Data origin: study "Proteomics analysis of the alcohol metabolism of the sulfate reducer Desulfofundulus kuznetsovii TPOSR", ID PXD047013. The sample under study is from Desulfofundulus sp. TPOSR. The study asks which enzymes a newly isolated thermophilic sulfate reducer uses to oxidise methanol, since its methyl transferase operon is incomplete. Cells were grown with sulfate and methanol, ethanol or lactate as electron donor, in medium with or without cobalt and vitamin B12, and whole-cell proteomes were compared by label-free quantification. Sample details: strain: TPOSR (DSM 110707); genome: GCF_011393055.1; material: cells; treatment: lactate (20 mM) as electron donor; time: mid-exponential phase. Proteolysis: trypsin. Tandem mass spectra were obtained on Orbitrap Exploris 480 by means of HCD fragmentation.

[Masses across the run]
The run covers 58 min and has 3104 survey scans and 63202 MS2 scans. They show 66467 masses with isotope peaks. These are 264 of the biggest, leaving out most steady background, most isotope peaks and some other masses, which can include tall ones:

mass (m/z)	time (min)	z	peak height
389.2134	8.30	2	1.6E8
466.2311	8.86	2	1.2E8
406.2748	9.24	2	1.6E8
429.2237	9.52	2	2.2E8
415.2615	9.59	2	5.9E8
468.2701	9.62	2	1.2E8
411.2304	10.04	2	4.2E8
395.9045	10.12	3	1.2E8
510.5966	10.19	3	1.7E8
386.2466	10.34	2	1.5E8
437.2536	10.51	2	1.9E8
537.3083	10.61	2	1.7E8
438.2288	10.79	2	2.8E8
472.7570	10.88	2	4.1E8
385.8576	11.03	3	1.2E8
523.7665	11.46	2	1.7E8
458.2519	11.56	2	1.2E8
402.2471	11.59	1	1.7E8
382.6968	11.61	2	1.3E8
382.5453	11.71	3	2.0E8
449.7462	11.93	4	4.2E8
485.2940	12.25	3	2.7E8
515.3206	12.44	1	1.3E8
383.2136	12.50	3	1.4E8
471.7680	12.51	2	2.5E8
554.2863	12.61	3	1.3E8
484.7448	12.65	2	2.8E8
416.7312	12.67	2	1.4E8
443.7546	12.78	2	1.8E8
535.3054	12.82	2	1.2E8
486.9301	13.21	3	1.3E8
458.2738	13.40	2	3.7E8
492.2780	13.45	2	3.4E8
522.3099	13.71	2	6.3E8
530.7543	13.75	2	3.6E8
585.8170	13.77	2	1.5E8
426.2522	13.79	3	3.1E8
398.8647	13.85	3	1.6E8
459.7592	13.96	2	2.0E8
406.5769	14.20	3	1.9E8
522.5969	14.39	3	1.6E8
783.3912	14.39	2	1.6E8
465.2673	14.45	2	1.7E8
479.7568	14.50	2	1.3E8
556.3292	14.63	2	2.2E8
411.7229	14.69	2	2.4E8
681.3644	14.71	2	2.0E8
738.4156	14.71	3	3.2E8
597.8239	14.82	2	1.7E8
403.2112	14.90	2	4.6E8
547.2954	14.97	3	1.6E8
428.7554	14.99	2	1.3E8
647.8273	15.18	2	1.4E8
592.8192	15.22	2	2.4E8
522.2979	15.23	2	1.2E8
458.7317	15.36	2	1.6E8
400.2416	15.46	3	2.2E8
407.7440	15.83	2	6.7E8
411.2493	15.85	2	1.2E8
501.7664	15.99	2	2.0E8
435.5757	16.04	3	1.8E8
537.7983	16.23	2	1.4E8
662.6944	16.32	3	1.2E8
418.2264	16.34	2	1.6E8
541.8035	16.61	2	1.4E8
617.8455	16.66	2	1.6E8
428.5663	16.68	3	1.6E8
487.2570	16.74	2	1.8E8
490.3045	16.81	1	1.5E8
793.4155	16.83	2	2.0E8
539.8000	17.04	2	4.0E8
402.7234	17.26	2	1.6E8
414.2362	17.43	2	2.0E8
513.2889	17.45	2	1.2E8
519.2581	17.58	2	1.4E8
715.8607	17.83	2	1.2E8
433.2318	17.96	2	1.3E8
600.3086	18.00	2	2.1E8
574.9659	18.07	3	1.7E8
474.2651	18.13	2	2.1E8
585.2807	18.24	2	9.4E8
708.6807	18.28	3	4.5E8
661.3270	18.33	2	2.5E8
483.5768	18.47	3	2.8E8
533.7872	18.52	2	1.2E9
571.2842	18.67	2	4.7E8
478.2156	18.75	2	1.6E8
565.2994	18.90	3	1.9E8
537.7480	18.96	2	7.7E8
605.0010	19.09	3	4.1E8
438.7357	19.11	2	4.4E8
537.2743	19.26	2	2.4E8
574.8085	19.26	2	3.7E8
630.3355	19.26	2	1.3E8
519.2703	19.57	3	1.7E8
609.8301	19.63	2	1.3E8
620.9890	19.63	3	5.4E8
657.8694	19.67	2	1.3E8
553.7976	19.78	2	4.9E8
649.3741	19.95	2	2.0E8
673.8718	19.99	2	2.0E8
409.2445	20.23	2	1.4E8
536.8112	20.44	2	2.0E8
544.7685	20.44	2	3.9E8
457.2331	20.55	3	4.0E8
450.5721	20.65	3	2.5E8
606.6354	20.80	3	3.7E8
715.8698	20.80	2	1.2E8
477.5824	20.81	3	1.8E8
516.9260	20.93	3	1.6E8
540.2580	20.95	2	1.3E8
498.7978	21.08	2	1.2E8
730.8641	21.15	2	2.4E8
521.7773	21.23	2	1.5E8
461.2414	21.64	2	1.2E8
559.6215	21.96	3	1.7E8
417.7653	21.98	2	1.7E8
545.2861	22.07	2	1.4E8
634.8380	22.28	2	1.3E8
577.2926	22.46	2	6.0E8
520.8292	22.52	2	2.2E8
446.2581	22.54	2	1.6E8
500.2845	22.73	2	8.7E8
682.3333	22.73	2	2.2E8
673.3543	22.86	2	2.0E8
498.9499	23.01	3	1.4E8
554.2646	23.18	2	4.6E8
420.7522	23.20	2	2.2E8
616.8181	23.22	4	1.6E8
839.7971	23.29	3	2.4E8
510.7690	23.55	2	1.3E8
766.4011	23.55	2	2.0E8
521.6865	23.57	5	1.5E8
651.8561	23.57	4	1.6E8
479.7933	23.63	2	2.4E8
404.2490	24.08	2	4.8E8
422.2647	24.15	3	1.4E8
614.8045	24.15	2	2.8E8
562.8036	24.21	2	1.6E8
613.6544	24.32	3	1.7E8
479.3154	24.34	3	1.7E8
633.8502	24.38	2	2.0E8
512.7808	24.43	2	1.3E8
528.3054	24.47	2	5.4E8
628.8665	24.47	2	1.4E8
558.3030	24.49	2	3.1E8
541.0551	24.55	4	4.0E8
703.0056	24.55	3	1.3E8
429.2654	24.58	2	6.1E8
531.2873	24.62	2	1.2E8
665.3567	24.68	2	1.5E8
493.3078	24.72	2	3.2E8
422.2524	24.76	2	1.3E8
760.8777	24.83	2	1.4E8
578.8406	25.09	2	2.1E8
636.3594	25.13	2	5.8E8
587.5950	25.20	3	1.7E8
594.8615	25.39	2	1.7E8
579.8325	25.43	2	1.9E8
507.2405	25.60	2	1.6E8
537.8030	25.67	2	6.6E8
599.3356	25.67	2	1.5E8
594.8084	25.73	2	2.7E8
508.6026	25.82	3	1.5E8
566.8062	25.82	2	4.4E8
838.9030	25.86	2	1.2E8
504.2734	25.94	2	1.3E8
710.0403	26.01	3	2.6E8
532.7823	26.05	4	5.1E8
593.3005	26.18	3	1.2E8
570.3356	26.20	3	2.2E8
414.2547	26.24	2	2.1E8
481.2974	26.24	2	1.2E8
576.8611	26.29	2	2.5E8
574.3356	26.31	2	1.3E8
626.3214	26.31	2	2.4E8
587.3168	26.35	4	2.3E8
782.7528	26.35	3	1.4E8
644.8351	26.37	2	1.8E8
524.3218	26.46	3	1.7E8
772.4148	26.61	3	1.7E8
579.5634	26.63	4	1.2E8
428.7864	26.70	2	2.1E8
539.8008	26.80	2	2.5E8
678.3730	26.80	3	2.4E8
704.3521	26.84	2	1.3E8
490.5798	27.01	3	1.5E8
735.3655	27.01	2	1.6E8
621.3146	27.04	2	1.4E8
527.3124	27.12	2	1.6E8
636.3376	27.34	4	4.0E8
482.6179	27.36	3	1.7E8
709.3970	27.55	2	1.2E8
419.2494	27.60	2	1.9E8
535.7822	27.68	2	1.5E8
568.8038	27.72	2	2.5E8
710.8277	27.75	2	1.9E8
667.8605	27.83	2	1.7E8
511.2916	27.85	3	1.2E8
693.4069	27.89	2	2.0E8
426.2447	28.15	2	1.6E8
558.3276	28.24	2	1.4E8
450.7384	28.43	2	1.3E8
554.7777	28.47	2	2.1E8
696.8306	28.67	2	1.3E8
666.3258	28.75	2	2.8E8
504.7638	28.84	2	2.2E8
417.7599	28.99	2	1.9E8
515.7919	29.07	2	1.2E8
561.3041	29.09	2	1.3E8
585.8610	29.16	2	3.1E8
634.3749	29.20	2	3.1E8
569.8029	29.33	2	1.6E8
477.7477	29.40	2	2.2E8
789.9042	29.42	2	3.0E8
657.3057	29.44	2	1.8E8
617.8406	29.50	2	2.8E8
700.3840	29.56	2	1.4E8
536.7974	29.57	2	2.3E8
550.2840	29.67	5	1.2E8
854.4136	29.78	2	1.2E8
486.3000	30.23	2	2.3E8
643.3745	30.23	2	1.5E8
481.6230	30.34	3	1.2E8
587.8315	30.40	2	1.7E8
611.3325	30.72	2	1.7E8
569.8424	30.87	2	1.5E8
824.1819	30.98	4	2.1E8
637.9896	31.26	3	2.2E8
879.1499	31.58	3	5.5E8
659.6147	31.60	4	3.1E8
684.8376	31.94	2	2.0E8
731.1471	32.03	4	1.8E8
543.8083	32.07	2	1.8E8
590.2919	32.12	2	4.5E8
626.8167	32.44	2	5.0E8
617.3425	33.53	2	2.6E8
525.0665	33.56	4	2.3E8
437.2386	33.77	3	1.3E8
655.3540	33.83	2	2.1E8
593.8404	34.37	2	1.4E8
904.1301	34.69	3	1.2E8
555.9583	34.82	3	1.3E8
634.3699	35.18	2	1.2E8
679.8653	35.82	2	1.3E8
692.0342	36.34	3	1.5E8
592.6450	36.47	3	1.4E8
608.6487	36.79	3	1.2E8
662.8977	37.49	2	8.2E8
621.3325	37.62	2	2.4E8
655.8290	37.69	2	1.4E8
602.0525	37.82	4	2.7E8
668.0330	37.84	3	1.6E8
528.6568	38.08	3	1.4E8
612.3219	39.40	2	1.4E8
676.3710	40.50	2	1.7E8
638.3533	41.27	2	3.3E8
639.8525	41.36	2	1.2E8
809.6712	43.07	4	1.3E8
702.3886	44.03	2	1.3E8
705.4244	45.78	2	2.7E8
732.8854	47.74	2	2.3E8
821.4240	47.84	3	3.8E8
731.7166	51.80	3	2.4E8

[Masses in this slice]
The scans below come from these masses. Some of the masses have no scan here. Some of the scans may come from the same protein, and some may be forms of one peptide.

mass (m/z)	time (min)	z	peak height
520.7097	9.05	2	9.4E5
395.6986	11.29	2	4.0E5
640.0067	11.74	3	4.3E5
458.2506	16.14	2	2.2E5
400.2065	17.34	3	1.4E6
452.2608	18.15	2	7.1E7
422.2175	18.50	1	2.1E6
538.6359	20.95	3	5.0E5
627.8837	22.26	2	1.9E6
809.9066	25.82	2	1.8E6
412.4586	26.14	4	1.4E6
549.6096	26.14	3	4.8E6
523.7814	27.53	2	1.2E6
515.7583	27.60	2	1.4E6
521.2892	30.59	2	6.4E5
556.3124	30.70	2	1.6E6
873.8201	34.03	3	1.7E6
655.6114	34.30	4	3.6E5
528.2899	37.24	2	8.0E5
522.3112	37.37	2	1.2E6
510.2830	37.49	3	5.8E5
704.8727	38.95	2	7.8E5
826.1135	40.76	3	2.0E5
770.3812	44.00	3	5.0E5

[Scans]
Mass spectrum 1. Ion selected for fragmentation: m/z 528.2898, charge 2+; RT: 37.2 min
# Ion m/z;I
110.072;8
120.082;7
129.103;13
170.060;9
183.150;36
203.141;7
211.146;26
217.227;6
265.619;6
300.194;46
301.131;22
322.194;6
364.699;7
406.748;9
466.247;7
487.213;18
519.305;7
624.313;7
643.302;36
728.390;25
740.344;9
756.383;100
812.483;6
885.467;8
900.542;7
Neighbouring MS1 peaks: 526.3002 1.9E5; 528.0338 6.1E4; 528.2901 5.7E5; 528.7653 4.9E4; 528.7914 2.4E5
Peaks accounted for: {"y2 +LA": 203.141, "y3 +P": 300.194, "b2 +YH": 301.131, "b3 +W": 487.213, "b5 +VG": 643.302, "b6 +I": 756.383, "a6": 728.390, "int. IP-CO": 183.150, "int. IP": 211.146, "imm H": 110.072}
Hits:
* YHWVGIPLA [99%]

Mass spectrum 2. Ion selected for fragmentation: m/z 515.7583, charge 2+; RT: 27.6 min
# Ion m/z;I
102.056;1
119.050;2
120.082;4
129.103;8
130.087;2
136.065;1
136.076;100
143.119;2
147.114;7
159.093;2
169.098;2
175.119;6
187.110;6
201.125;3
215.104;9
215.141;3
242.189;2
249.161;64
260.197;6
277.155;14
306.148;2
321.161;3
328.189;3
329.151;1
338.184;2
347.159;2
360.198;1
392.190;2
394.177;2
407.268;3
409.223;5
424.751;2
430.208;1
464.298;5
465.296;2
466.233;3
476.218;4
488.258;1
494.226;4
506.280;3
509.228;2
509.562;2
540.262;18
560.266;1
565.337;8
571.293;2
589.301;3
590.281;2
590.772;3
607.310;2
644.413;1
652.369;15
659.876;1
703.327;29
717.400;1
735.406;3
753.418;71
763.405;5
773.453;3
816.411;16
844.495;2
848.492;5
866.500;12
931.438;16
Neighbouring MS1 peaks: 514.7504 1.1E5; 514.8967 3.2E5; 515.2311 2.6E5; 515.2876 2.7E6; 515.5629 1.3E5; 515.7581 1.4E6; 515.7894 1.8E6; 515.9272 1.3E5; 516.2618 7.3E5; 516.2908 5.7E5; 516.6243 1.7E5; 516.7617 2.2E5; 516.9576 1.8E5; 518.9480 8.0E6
Peaks accounted for: {"y1 +R": 175.119, "y2 +Y": 338.184, "y3 +A": 409.223, "y4 +M": 540.262, "y5 +Y": 703.327, "y6 +I": 816.411, "y7 +D": 931.438, "b2 +VD": 215.104, "b3 +I": 328.189, "y2-NH3": 321.161, "y3-NH3": 392.190, "a2": 187.110, "int. IY-CO": 249.161, "int. IY": 277.155, "imm Y": 136.076}
Hits:
* VDIYMAYR [99%]

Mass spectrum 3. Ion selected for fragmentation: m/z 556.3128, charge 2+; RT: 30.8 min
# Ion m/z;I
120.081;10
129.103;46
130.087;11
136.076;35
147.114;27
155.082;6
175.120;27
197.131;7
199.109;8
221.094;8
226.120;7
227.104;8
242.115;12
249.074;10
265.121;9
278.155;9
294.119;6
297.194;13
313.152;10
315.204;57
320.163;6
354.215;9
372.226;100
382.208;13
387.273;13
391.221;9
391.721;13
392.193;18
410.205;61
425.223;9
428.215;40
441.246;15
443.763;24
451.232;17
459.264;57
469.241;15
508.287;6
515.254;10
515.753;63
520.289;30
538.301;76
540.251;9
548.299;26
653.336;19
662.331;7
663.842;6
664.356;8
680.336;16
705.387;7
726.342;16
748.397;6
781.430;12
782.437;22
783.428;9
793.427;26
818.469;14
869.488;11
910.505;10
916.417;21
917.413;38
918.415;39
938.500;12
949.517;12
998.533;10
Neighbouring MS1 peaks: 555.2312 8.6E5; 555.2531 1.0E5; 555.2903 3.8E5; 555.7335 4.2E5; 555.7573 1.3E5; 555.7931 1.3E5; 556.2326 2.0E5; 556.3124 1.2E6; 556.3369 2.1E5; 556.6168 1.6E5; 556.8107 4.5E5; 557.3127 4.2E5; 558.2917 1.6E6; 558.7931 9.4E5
Peaks accounted for: none
Hits: none found

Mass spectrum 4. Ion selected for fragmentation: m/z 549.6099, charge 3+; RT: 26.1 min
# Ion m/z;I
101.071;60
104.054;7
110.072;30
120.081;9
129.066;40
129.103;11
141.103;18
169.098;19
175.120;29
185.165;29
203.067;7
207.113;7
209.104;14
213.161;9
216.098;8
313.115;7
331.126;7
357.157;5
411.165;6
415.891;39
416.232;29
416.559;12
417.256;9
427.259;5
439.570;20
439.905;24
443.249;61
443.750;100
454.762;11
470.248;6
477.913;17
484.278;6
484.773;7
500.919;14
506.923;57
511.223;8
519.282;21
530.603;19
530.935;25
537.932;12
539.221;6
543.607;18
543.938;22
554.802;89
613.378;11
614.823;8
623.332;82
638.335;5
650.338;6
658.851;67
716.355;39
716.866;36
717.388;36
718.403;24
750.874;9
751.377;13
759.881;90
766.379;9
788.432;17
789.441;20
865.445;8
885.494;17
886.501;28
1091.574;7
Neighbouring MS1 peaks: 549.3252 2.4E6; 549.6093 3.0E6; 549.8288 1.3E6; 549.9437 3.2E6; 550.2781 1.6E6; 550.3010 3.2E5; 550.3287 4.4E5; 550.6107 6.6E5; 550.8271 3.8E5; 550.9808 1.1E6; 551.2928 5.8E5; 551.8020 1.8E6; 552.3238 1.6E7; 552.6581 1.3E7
Peaks accounted for: {"y1 +R": 175.120, "y7^2+": 454.762, "y8^2+ +E": 519.282, "y9^2+ +A": 554.802, "y10^2+ +H": 623.332, "y11^2+ +A": 658.851, "y12^3+ +D": 477.913, "y13^2+ +S": 759.881, "y13^3+": 506.923, "y14^3+ +A": 530.603, "b2 +GA": 129.066, "b3 +S": 216.098, "b4 +D": 331.126, "b6 +AH": 539.221, "y5-NH3": 613.378, "y9-NH3": 1091.574, "y10-NH3^2+": 614.823, "y11-NH3^2+": 650.338, "y13-H2O^2+": 750.874, "b4-H2O": 313.115, "a2": 101.071, "precursor-H2O^3+": 543.607, "precursor-NH3^3+": 543.938, "int. LV-CO": 185.165, "int. SD": 203.067, "int. AH": 209.104, "int. LV": 213.161, "int. SDAH": 411.165, "imm M": 104.054, "imm H": 110.072, "imm F": 120.081, "y14^3+ 13C": 530.935, "y13-H2O^2+ 13C": 751.377}
Hits:
* GASDAHAEFMSLVRR [99%]

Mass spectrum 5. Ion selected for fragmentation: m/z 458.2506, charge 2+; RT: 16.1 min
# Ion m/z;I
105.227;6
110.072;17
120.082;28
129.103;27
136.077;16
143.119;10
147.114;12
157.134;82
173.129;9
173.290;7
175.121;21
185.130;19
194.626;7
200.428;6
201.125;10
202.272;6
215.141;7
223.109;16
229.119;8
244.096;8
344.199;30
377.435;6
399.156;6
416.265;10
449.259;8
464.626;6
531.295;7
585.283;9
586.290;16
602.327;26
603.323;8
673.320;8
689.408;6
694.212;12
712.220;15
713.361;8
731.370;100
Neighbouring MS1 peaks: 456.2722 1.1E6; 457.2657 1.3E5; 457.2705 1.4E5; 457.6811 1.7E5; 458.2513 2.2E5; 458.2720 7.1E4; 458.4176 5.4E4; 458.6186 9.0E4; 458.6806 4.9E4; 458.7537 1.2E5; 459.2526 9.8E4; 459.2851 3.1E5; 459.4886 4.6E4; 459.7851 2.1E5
Peaks accounted for: {"y1 +R": 175.121, "y3 +QL": 416.265, "y4 +D": 531.295, "y5 +A": 602.327, "y6 +E": 731.370, "b2 +AI": 185.130, "y6-H2O": 713.361, "a2": 157.134, "int. DQ": 244.096}
Hits:
* AIEADQLR [90%]

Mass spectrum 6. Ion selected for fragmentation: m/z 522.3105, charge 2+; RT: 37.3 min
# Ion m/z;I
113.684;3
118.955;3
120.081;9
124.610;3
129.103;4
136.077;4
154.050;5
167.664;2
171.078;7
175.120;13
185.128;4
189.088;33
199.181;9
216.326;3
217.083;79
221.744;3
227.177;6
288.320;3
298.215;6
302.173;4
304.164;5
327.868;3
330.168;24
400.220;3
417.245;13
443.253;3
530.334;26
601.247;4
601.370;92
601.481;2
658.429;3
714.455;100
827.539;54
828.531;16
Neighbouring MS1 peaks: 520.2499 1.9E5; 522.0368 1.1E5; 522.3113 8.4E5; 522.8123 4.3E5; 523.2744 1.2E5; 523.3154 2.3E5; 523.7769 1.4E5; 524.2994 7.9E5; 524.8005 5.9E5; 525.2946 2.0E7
Peaks accounted for: {"y6": 601.370, "y7 +I": 714.455, "y8 +L": 827.539, "b2 +SE": 217.083, "b3 +L": 330.168, "b4 +I": 443.253, "a2": 189.088, "a3": 302.173, "int. AL": 185.128, "int. LI-CO": 199.181, "int. LI": 227.177}
Hits:
* SELINALKVG [65%]
* anything else [35%]

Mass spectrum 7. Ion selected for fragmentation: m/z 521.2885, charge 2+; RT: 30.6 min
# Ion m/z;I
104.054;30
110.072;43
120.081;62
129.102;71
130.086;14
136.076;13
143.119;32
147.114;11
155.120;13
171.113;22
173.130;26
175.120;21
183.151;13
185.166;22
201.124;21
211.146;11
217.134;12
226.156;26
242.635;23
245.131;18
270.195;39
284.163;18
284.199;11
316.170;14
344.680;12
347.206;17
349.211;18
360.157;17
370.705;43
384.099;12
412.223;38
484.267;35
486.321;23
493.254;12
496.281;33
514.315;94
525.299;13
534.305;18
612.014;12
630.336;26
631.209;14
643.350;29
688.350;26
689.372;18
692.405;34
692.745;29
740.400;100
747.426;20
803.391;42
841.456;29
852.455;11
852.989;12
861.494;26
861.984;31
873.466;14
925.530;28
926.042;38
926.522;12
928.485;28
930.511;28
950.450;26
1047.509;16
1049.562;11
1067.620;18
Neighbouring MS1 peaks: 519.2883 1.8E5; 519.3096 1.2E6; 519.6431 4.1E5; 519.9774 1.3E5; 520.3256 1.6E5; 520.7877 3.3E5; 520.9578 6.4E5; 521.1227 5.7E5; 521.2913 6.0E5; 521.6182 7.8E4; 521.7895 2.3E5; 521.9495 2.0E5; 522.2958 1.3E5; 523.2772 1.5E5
Peaks accounted for: {"y1 +K": 147.114, "y3 +TT": 349.211, "y4 +F": 496.281, "y5 +F": 643.350, "y6 +P": 740.400, "y6^2+": 370.705, "y7 +T": 841.456, "y8 +S": 928.485, "b2 +LS": 201.124, "y1-H2O": 129.102, "y1-NH3": 130.086, "y7-H2O^2+": 412.223, "b3-H2O": 284.163, "a2": 173.130, "imm F": 120.081}
Hits:
* LSTPFFTTK [99%]

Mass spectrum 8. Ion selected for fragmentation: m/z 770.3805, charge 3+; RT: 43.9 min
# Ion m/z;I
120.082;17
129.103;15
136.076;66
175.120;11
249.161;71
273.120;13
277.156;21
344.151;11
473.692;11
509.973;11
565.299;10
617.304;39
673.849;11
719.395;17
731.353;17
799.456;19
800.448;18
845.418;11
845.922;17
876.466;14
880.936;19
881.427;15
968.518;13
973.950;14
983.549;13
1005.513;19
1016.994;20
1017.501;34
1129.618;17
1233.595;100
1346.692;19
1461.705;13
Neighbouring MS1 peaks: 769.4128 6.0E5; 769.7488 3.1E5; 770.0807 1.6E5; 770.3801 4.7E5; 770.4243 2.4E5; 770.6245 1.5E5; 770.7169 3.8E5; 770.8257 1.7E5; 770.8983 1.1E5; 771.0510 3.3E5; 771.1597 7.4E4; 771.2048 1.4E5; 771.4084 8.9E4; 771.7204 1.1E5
Peaks accounted for: {"y1 +R": 175.120, "y7": 876.466, "y8 +E": 1005.513, "y10 +PM": 1233.595, "y10^2+": 617.304, "y11 +L": 1346.692, "y11^2+": 673.849, "y12 +D": 1461.705, "y12^2+": 731.353, "y14^2+ +DL": 845.418, "y15^2+ +A": 880.936, "y18^2+ +SGQ": 1016.994, "b2 +YL": 277.156, "a2": 249.161, "int. SGQ": 273.120, "imm Y": 136.076, "y14^2+ 13C": 845.922, "y18^2+ 13C": 1017.501}
Hits:
* YLSGQADLDLPMEEAEKLMR [90%]

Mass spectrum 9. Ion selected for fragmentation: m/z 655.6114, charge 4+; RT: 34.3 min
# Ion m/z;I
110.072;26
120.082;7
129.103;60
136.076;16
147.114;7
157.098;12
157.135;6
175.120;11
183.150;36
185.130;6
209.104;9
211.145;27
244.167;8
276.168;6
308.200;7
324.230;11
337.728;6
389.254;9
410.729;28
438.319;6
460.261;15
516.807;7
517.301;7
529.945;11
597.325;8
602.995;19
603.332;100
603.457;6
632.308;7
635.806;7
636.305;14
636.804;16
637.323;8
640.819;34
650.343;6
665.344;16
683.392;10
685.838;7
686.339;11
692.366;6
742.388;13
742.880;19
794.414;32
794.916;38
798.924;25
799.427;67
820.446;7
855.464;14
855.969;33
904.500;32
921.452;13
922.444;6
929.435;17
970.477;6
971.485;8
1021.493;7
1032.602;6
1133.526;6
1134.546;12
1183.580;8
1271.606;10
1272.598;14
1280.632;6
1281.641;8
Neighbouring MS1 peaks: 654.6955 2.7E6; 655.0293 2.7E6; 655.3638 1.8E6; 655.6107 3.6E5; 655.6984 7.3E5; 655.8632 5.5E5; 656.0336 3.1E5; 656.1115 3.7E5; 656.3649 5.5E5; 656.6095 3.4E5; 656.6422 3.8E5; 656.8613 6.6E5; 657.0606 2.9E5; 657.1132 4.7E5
Peaks accounted for: {"y1 +R": 175.120, "y9": 1183.580, "y10 +P": 1280.632, "y10^2+": 640.819, "y13^2+ +PPL": 794.414, "y13^3+": 529.945, "b2 +AH": 209.104, "b6": 683.392, "b7 +H": 820.446, "b7^2+": 410.729, "b8^2+ +V": 460.261, "b9 +I": 1032.602, "b9^2+": 516.807, "y10-NH3^2+": 632.308, "int. IPP": 308.200, "imm H": 110.072, "imm F": 120.082, "imm Y": 136.076, "y13^2+ 13C": 794.916, "y10 13C": 1281.641}
Hits:
* AHLTIFHVIPPLPPYVNKYEDR [90%]

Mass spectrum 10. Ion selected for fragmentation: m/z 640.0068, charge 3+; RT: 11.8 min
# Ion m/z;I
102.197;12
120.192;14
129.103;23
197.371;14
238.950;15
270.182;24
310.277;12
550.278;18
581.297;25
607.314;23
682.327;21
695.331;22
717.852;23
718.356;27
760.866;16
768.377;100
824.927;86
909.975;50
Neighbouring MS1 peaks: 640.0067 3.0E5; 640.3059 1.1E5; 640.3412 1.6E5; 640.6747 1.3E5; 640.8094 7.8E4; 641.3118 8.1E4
Peaks accounted for: {"y10^2+": 581.297, "y12^2+ +SD": 682.327, "y13^2+ +A": 717.852, "y14^2+ +T": 768.377, "y15^2+ +L": 824.927, "y15^3+": 550.278, "y17^2+ +GI": 909.975, "b3 +VGI": 270.182, "a2": 129.103, "y13^2+ 13C": 718.356}
Hits:
* VGILTASDKGSRGEREDK [90%]

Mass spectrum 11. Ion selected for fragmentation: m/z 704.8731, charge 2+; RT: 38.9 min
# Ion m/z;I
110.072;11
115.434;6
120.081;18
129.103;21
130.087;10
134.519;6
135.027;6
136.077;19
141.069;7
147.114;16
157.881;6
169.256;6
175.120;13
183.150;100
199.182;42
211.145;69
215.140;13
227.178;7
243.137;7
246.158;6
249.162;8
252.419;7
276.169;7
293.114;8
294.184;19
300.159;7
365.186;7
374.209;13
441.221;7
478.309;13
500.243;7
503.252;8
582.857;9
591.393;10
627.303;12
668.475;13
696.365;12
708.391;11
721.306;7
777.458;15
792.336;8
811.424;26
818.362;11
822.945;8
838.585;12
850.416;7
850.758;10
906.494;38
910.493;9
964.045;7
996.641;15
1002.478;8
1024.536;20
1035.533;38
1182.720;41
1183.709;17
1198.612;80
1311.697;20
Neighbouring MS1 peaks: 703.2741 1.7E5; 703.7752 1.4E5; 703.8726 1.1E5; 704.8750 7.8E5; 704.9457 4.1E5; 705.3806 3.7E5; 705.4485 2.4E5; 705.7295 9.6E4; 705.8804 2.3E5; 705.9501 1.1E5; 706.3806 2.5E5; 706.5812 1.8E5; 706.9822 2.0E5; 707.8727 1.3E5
Peaks accounted for: {"y1 +K": 147.114, "y2 +F": 294.184, "y4 +AL": 478.309, "y5 +L": 591.393, "y7 +AD": 777.458, "y8 +E": 906.494, "y9 +E": 1035.533, "y10 +Y": 1198.612, "y11 +L": 1311.697, "b2 +PL": 211.145, "b3 +Y": 374.209, "b4 +E": 503.252, "b7 +EAD": 818.362, "b9 +LA": 1002.478, "y1-H2O": 129.103, "y1-NH3": 130.087, "a2": 183.150, "precursor-NH3^2+": 696.365, "int. YE": 293.114, "int. ADL": 300.159, "imm F": 120.081, "imm Y": 136.077}
Hits:
* PLYEEADLALFK [99%]

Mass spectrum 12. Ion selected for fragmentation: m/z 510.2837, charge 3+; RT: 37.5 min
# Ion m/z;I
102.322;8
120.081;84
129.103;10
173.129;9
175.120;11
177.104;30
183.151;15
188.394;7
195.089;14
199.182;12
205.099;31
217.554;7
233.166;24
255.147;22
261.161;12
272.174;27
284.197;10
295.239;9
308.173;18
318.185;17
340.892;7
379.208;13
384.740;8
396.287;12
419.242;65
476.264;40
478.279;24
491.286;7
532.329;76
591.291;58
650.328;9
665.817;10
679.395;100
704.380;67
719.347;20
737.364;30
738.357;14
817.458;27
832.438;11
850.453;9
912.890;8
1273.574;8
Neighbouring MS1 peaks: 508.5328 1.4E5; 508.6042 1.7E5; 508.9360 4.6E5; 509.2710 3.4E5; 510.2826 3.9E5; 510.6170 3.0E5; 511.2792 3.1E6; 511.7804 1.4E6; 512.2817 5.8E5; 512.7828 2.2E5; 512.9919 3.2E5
Peaks accounted for: {"y1 +R": 175.120, "y2 +P": 272.174, "y3 +F": 419.242, "y4 +L": 532.329, "y5 +F": 679.395, "b2 +GH": 195.089, "b3 +L": 308.173, "b4 +A": 379.208, "b5 +V": 478.279, "b7 +GD": 650.328, "b8 +S": 737.364, "b9 +L": 850.453, "y2-NH3": 255.147, "b8-H2O": 719.347, "b9-H2O": 832.438, "int. LF-CO": 233.166, "int. LF": 261.161, "int. LAV": 284.197, "imm F": 120.081}
Hits:
* GHLAVGDSLFLFPR [99%]

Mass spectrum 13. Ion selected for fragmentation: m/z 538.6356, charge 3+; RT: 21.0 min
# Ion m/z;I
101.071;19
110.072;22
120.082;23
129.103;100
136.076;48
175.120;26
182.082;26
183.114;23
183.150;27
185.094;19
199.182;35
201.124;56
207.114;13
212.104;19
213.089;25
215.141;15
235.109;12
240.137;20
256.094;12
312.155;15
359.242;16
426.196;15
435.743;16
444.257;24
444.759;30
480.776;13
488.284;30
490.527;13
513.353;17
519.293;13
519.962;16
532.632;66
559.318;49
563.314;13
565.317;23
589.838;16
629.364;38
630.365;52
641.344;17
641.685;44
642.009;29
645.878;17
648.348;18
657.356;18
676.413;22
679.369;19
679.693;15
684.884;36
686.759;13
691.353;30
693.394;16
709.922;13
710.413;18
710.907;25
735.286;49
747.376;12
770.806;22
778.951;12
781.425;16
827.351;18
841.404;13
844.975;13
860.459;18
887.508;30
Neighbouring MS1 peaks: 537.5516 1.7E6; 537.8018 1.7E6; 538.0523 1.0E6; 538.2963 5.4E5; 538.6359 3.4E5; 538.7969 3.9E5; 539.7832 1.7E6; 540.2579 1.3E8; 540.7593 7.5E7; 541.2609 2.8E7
Peaks accounted for: {"y1 +R": 175.120, "y3 +LA": 359.242, "y4 +E": 488.284, "y5 +A": 559.318, "y6 +A": 630.365, "y8 +EK": 887.508, "y8^2+": 444.257, "y10^2+ +LE": 565.317, "y11^2+ +K": 629.364, "y12^2+ +Q": 693.394, "b12^2+": 684.884, "y8-NH3^2+": 435.743, "b9-H2O^2+": 519.293, "a2": 201.124, "precursor-H2O^3+": 532.632, "imm Q": 101.071}
Hits:
* EVQKLEEKAAELAR [99%]

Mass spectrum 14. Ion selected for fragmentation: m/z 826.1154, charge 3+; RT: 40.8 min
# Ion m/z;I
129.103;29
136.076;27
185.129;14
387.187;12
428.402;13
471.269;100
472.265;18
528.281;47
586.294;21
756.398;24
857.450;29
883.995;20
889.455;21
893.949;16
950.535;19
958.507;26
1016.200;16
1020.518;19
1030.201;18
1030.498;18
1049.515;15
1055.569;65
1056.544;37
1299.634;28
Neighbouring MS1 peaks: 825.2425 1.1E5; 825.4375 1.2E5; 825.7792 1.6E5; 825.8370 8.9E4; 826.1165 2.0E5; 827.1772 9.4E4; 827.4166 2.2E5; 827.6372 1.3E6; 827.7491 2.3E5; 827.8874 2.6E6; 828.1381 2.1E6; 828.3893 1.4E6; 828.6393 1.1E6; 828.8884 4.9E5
Peaks accounted for: {"y4": 471.269, "y5 +D": 586.294, "y7 +GL": 756.398, "y8 +T": 857.450, "y9 +T": 958.507, "y10 +P": 1055.569, "y10^2+": 528.281, "y12 +DE": 1299.634, "b2 +AL": 185.129, "b9": 950.535, "int. TGLD": 387.187}
Hits:
* ALINNPDLVILDEPTTGLDPQAR via the M+1 peak [90%]

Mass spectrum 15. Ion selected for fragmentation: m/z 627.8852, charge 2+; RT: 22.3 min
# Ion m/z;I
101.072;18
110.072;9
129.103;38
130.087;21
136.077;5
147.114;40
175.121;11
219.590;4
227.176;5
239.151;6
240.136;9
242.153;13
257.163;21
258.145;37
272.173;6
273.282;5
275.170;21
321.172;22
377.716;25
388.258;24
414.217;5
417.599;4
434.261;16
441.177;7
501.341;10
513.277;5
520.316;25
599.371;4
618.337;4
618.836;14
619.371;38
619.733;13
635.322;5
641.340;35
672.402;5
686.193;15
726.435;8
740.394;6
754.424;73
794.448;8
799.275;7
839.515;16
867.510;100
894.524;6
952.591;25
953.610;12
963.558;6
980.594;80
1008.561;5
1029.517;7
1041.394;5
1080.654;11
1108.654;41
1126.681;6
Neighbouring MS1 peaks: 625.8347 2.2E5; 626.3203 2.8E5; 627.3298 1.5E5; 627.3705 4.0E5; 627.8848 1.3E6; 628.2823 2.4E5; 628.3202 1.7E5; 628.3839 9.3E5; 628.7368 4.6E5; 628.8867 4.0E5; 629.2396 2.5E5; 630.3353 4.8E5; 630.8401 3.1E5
Peaks accounted for: {"y1 +K": 147.114, "y2 +Q": 275.170, "y3 +L": 388.258, "y4 +I": 501.341, "b4": 513.277, "b5 +Q": 641.340, "b5^2+": 321.172, "b6 +L": 754.424, "b6^2+": 377.716, "b7 +I": 867.510, "b7^2+": 434.261, "b8 +L": 980.594, "b9 +Q": 1108.654, "y1-H2O": 129.103, "y1-NH3": 130.087, "y2-H2O": 257.163, "y2-NH3": 258.145, "y8-H2O": 952.591, "y9-H2O": 1080.654, "a6": 726.435, "a7": 839.515, "precursor-NH3^2+": 619.371, "int. LI": 227.176, "int. QL": 242.153, "imm Q": 101.072}
Hits:
* RQEVQLILQK [99%]

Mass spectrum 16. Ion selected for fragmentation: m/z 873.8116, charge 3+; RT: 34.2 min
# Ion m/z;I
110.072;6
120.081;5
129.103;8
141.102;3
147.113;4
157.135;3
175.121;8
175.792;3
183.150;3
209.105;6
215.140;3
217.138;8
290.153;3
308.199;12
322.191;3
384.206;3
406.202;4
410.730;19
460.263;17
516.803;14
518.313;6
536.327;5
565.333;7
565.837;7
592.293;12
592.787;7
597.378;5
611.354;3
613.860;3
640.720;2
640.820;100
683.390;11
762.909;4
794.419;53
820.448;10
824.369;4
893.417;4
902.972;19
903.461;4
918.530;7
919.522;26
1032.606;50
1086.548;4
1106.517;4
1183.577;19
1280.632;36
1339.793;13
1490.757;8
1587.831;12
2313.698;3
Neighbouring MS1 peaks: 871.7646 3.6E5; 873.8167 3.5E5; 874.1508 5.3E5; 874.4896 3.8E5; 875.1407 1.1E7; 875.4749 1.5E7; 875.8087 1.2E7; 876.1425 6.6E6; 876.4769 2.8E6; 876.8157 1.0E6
Same neutral mass as scan 9, at another charge and at about the same time. The peaks in common include that scan's b8^2+, b9, b9^2+, y1, y9, y10, y10^2+ and y13^2+.
Peaks accounted for: {"y1 +R": 175.121, "y2 +D": 290.153, "y9": 1183.577, "y9^2+": 592.293, "y10 +P": 1280.632, "y10^2+": 640.820, "y12 +PL": 1490.757, "y13 +P": 1587.831, "y13^2+": 794.419, "b2 +AH": 209.105, "b3 +L": 322.191, "b5 +TI": 536.327, "b6 +F": 683.390, "b7 +H": 820.448, "b7^2+": 410.730, "b8 +V": 919.522, "b8^2+": 460.263, "b9 +I": 1032.606, "b9^2+": 516.803, "b10^2+ +P": 565.333, "b11^2+ +P": 613.860, "b12 +L": 1339.793, "b5-H2O": 518.313, "int. LT": 215.140, "int. IPP": 308.199, "int. FHV": 384.206, "imm H": 110.072, "imm F": 120.081, "b10^2+ 13C": 565.837}
Hits:
* AHLTIFHVIPPLPPYVNKYEDR [99%]

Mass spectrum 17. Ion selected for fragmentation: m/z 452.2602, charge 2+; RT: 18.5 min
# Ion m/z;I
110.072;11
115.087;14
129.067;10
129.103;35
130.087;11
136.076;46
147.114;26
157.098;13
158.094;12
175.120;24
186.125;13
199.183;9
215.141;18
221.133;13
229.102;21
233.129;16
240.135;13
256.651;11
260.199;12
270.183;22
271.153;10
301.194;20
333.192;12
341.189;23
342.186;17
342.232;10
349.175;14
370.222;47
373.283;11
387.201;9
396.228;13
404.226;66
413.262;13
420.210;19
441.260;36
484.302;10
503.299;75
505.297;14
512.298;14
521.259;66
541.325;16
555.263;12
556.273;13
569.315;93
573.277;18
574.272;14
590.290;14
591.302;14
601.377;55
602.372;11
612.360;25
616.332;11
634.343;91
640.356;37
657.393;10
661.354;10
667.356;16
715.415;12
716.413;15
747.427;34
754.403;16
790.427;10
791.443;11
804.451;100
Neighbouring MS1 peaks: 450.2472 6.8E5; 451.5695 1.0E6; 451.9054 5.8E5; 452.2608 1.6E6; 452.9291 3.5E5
Peaks accounted for: {"y1 +K": 147.114, "y3 +SD": 349.175, "y4 +A": 420.210, "y5 +T": 521.259, "y6 +L": 634.343, "y7 +I": 747.427, "y8 +G": 804.451, "b2 +VG": 157.098, "b3 +I": 270.183, "y1-NH3": 130.087, "y6-H2O": 616.332, "a2": 129.103}
Hits:
* VGILTASDK [90%]

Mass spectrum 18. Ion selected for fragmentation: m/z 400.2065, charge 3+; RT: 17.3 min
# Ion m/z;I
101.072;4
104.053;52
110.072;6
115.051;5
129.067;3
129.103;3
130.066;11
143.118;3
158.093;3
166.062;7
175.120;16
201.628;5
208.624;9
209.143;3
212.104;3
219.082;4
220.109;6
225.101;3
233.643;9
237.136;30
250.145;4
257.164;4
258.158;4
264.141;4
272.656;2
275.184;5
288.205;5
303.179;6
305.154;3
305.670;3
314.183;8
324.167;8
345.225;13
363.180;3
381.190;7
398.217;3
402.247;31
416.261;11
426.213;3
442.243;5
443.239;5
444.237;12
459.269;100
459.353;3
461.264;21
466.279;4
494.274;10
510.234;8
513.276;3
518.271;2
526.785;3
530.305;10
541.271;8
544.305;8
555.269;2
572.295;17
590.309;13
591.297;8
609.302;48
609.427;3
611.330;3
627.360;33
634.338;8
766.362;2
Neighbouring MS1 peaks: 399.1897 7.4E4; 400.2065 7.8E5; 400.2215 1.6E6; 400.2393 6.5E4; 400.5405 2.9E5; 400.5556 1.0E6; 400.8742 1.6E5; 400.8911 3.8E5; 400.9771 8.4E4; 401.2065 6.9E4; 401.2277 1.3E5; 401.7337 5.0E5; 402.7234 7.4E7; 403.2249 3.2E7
Peaks accounted for: {"y1 +R": 175.120, "y2 +I": 288.205, "y3 +G": 345.225, "y4 +G": 402.247, "y4^2+": 201.628, "y5 +G": 459.269, "y6 +M": 590.309, "b2 +VH": 237.136, "b3 +S": 324.167, "b4 +G": 381.190, "b5 +I": 494.274, "b6 +D": 609.302, "b6^2+": 305.154, "y1-NH3": 158.093, "y5-NH3": 442.243, "y11-H2O^2+": 541.271, "b4-H2O": 363.180, "b6-H2O": 591.297, "a2": 209.143, "a5": 466.279, "int. GG": 115.051, "int. HS": 225.101, "imm M": 104.053, "imm H": 110.072}
Hits:
* VHSGIDMGGGIR [75%]
* anything else [25%]

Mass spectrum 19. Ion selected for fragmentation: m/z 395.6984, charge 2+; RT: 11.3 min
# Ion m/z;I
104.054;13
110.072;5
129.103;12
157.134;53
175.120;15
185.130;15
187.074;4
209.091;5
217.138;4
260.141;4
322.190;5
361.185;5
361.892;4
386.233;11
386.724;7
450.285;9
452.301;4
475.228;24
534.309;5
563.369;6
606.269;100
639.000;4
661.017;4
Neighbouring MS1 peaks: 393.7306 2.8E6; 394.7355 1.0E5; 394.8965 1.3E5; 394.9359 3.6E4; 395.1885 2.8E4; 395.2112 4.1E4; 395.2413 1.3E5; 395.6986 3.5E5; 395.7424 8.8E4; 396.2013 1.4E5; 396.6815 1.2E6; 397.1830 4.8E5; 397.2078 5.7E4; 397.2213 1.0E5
Peaks accounted for: {"y1 +R": 175.120, "y3 +GE": 361.185, "y4 +N": 475.228, "y5 +M": 606.269, "b2 +AI": 185.130, "a2": 157.134, "int. GE": 187.074, "imm M": 104.054}
Hits:
* AIMNGER [95%]

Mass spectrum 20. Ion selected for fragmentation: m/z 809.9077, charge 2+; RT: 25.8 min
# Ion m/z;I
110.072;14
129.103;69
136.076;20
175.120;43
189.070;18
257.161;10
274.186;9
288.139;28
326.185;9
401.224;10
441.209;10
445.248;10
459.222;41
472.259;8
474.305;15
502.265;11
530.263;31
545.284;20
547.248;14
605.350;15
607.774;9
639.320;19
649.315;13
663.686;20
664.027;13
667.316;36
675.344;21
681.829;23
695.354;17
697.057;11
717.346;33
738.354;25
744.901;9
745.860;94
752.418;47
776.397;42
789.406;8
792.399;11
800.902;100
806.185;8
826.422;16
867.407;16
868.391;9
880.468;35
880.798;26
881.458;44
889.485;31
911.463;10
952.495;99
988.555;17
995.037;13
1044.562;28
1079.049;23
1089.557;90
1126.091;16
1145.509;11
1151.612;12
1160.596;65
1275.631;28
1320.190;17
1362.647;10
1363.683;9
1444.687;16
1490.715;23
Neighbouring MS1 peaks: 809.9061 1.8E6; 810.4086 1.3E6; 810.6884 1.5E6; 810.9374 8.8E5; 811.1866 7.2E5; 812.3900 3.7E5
Peaks accounted for: {"y1 +R": 175.120, "y2 +V": 274.186, "y4 +SL": 474.305, "y5 +M": 605.350, "y6 +F": 752.418, "y7 +E": 881.458, "y8 +A": 952.495, "y9 +H": 1089.557, "y9^2+": 545.284, "y10 +A": 1160.596, "y11 +D": 1275.631, "y12 +S": 1362.647, "y12^2+": 681.829, "y13^2+ +A": 717.346, "y14 +G": 1490.715, "y14^2+": 745.860, "b3 +KGA": 257.161, "b5 +SD": 459.222, "b6 +A": 530.263, "b7 +H": 667.316, "b8 +A": 738.354, "b9 +E": 867.407, "b11 +FM": 1145.509, "b14 +SLV": 1444.687, "b4-H2O": 326.185, "b5-H2O": 441.209, "b7-H2O": 649.315, "b12-H2O^2+": 607.774, "a6": 502.265, "a7": 639.320, "precursor-H2O^2+": 800.902, "imm H": 110.072}
Hits:
* KGASDAHAEFMSLVR [99%]

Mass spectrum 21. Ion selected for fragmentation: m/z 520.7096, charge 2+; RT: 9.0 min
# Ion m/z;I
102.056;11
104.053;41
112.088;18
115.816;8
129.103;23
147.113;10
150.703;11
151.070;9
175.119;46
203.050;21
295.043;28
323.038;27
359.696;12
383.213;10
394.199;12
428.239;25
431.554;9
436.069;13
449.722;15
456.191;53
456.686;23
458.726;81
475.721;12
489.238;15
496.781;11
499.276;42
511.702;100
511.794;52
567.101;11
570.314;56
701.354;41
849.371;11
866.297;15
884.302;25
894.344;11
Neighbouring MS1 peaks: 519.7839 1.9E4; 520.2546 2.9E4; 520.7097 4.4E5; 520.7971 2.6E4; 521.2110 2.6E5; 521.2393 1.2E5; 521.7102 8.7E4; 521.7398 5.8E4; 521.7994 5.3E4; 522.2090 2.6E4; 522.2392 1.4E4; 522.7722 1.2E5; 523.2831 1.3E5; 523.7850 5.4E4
Peaks accounted for: none
Hits: unidentified

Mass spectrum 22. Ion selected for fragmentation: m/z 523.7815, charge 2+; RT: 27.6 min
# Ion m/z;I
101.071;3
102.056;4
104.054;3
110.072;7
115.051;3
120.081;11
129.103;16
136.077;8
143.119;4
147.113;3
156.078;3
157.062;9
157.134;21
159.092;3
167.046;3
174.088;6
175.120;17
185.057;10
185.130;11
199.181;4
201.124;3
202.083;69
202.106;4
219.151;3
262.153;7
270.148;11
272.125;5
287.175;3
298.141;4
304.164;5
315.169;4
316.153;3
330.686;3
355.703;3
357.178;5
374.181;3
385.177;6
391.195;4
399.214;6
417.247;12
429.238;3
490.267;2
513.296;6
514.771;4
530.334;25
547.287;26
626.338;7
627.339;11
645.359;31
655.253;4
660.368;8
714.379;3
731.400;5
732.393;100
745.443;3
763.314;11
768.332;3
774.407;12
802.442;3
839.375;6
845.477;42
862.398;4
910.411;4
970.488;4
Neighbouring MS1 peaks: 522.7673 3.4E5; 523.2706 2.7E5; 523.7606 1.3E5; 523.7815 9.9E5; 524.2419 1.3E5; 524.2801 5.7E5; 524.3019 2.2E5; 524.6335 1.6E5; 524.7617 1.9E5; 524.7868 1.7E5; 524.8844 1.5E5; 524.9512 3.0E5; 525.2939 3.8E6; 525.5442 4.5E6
Peaks accounted for: {"y1 +R": 175.120, "y2 +E": 304.164, "y3 +I": 417.247, "y4 +L": 530.334, "y5 +D": 645.359, "y6 +S": 732.393, "y7 +I": 845.477, "b2 +SN": 202.083, "b3 +I": 315.169, "y6-H2O": 714.379, "b2-NH3": 185.057, "b3-NH3": 298.141, "b4-NH3": 385.177, "a2": 174.088, "a3": 287.175, "precursor-H2O^2+": 514.771, "int. IS": 201.124, "int. ISD": 316.153, "int. ISDL": 429.238, "imm E": 102.056}
Hits:
* SNISDLIER [99%]

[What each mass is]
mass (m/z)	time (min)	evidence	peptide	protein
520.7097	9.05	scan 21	no label	-
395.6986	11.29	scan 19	AIMNGER	fmt
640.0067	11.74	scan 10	VGILTASDKGSRGEREDK	Molybdopterin adenylyltransferase (A0A6N7IMH3)
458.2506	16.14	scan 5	AIEADQLR	Replication-associated recombination protein A (A0A1M6IDP9)
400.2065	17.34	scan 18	VHSGIDMGGGIR (uncertain)	-
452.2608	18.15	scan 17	VGILTASDK	Molybdopterin adenylyltransferase (A0A6N7IMH3)
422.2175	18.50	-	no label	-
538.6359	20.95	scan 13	EVQKLEEKAAELAR	Helicase conserved C-terminal domain-containing protein (A0A1M6B0Z4)
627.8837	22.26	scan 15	RQEVQLILQK	Helicase conserved C-terminal domain-containing protein (A0A1M6B0Z4)
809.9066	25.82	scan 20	KGASDAHAEFMSLVR	M18 family aminopeptidase (A0A1M6D3I5)
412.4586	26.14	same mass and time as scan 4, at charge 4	GASDAHAEFMSLVRR	M18 family aminopeptidase (A0A1M6D3I5)
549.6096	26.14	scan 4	GASDAHAEFMSLVRR	M18 family aminopeptidase (A0A1M6D3I5)
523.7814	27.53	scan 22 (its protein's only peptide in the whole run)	SNISDLIER	Transcriptional regulator CtsR (A0A1M6JYY4) (rests on one peptide)
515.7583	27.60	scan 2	VDIYMAYR	M18 family aminopeptidase (A0A1M6D3I5)
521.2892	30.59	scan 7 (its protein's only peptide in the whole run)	LSTPFFTTK	histidine kinase (A0A1M6B2K0) (rests on one peptide)
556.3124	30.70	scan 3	no label	-
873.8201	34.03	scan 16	AHLTIFHVIPPLPPYVNKYEDR	Universal stress protein family protein (A0A1M6J4N6)
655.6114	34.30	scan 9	AHLTIFHVIPPLPPYVNKYEDR	Universal stress protein family protein (A0A1M6J4N6)
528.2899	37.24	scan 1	YHWVGIPLA	M18 family aminopeptidase (A0A1M6D3I5)
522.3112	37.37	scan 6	SELINALKVG (uncertain)	a variant or close relative of Histidine kinase-like ATPase domain-containing protein (A0A1M6M227), if the peptide is right
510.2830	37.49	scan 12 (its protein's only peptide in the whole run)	GHLAVGDSLFLFPR	Lipooligosaccharide transport system ATP-binding protein (A0A1M6HMP5) (rests on one peptide)
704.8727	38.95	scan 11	PLYEEADLALFK	M18 family aminopeptidase (A0A1M6D3I5)
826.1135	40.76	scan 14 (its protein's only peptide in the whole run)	ALINNPDLVILDEPTTGLDPQAR via the M+1 peak	Lipooligosaccharide transport system ATP-binding protein (A0A1M6HMP5) (rests on one peptide)
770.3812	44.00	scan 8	YLSGQADLDLPMEEAEKLMR	Histidine kinase-like ATPase domain-containing protein (A0A1M6M227)

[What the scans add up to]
- Scans 1, 2, 4, 11 and 20: 5 peptides of M18 family aminopeptidase (SAMN02745219_00808, A0A1M6D3I5, Desulfofundulus thermosubterraneus). These scans cover residues 115-126, 136-144, 378-393 and 449-456 of its 464 residues.
- Scans 10 and 17: 2 peptides of Molybdopterin adenylyltransferase (GFC01_02500, A0A6N7IMH3, Desulfofundulus thermobenzoicus). These scans cover residues 4-21 of its 168 residues.
- Scans 12 and 14: 2 peptides of Lipooligosaccharide transport system ATP-binding protein (SAMN02745219_02049, A0A1M6HMP5, Desulfofundulus thermosubterraneus). These scans cover residues 148-170 and 267-280 of its 321 residues.
- Scans 13 and 15: 2 peptides of Helicase conserved C-terminal domain-containing protein (SAMN02745219_00270, A0A1M6B0Z4, Desulfofundulus thermosubterraneus). These scans cover residues 237-250 and 290-299 of its 518 residues.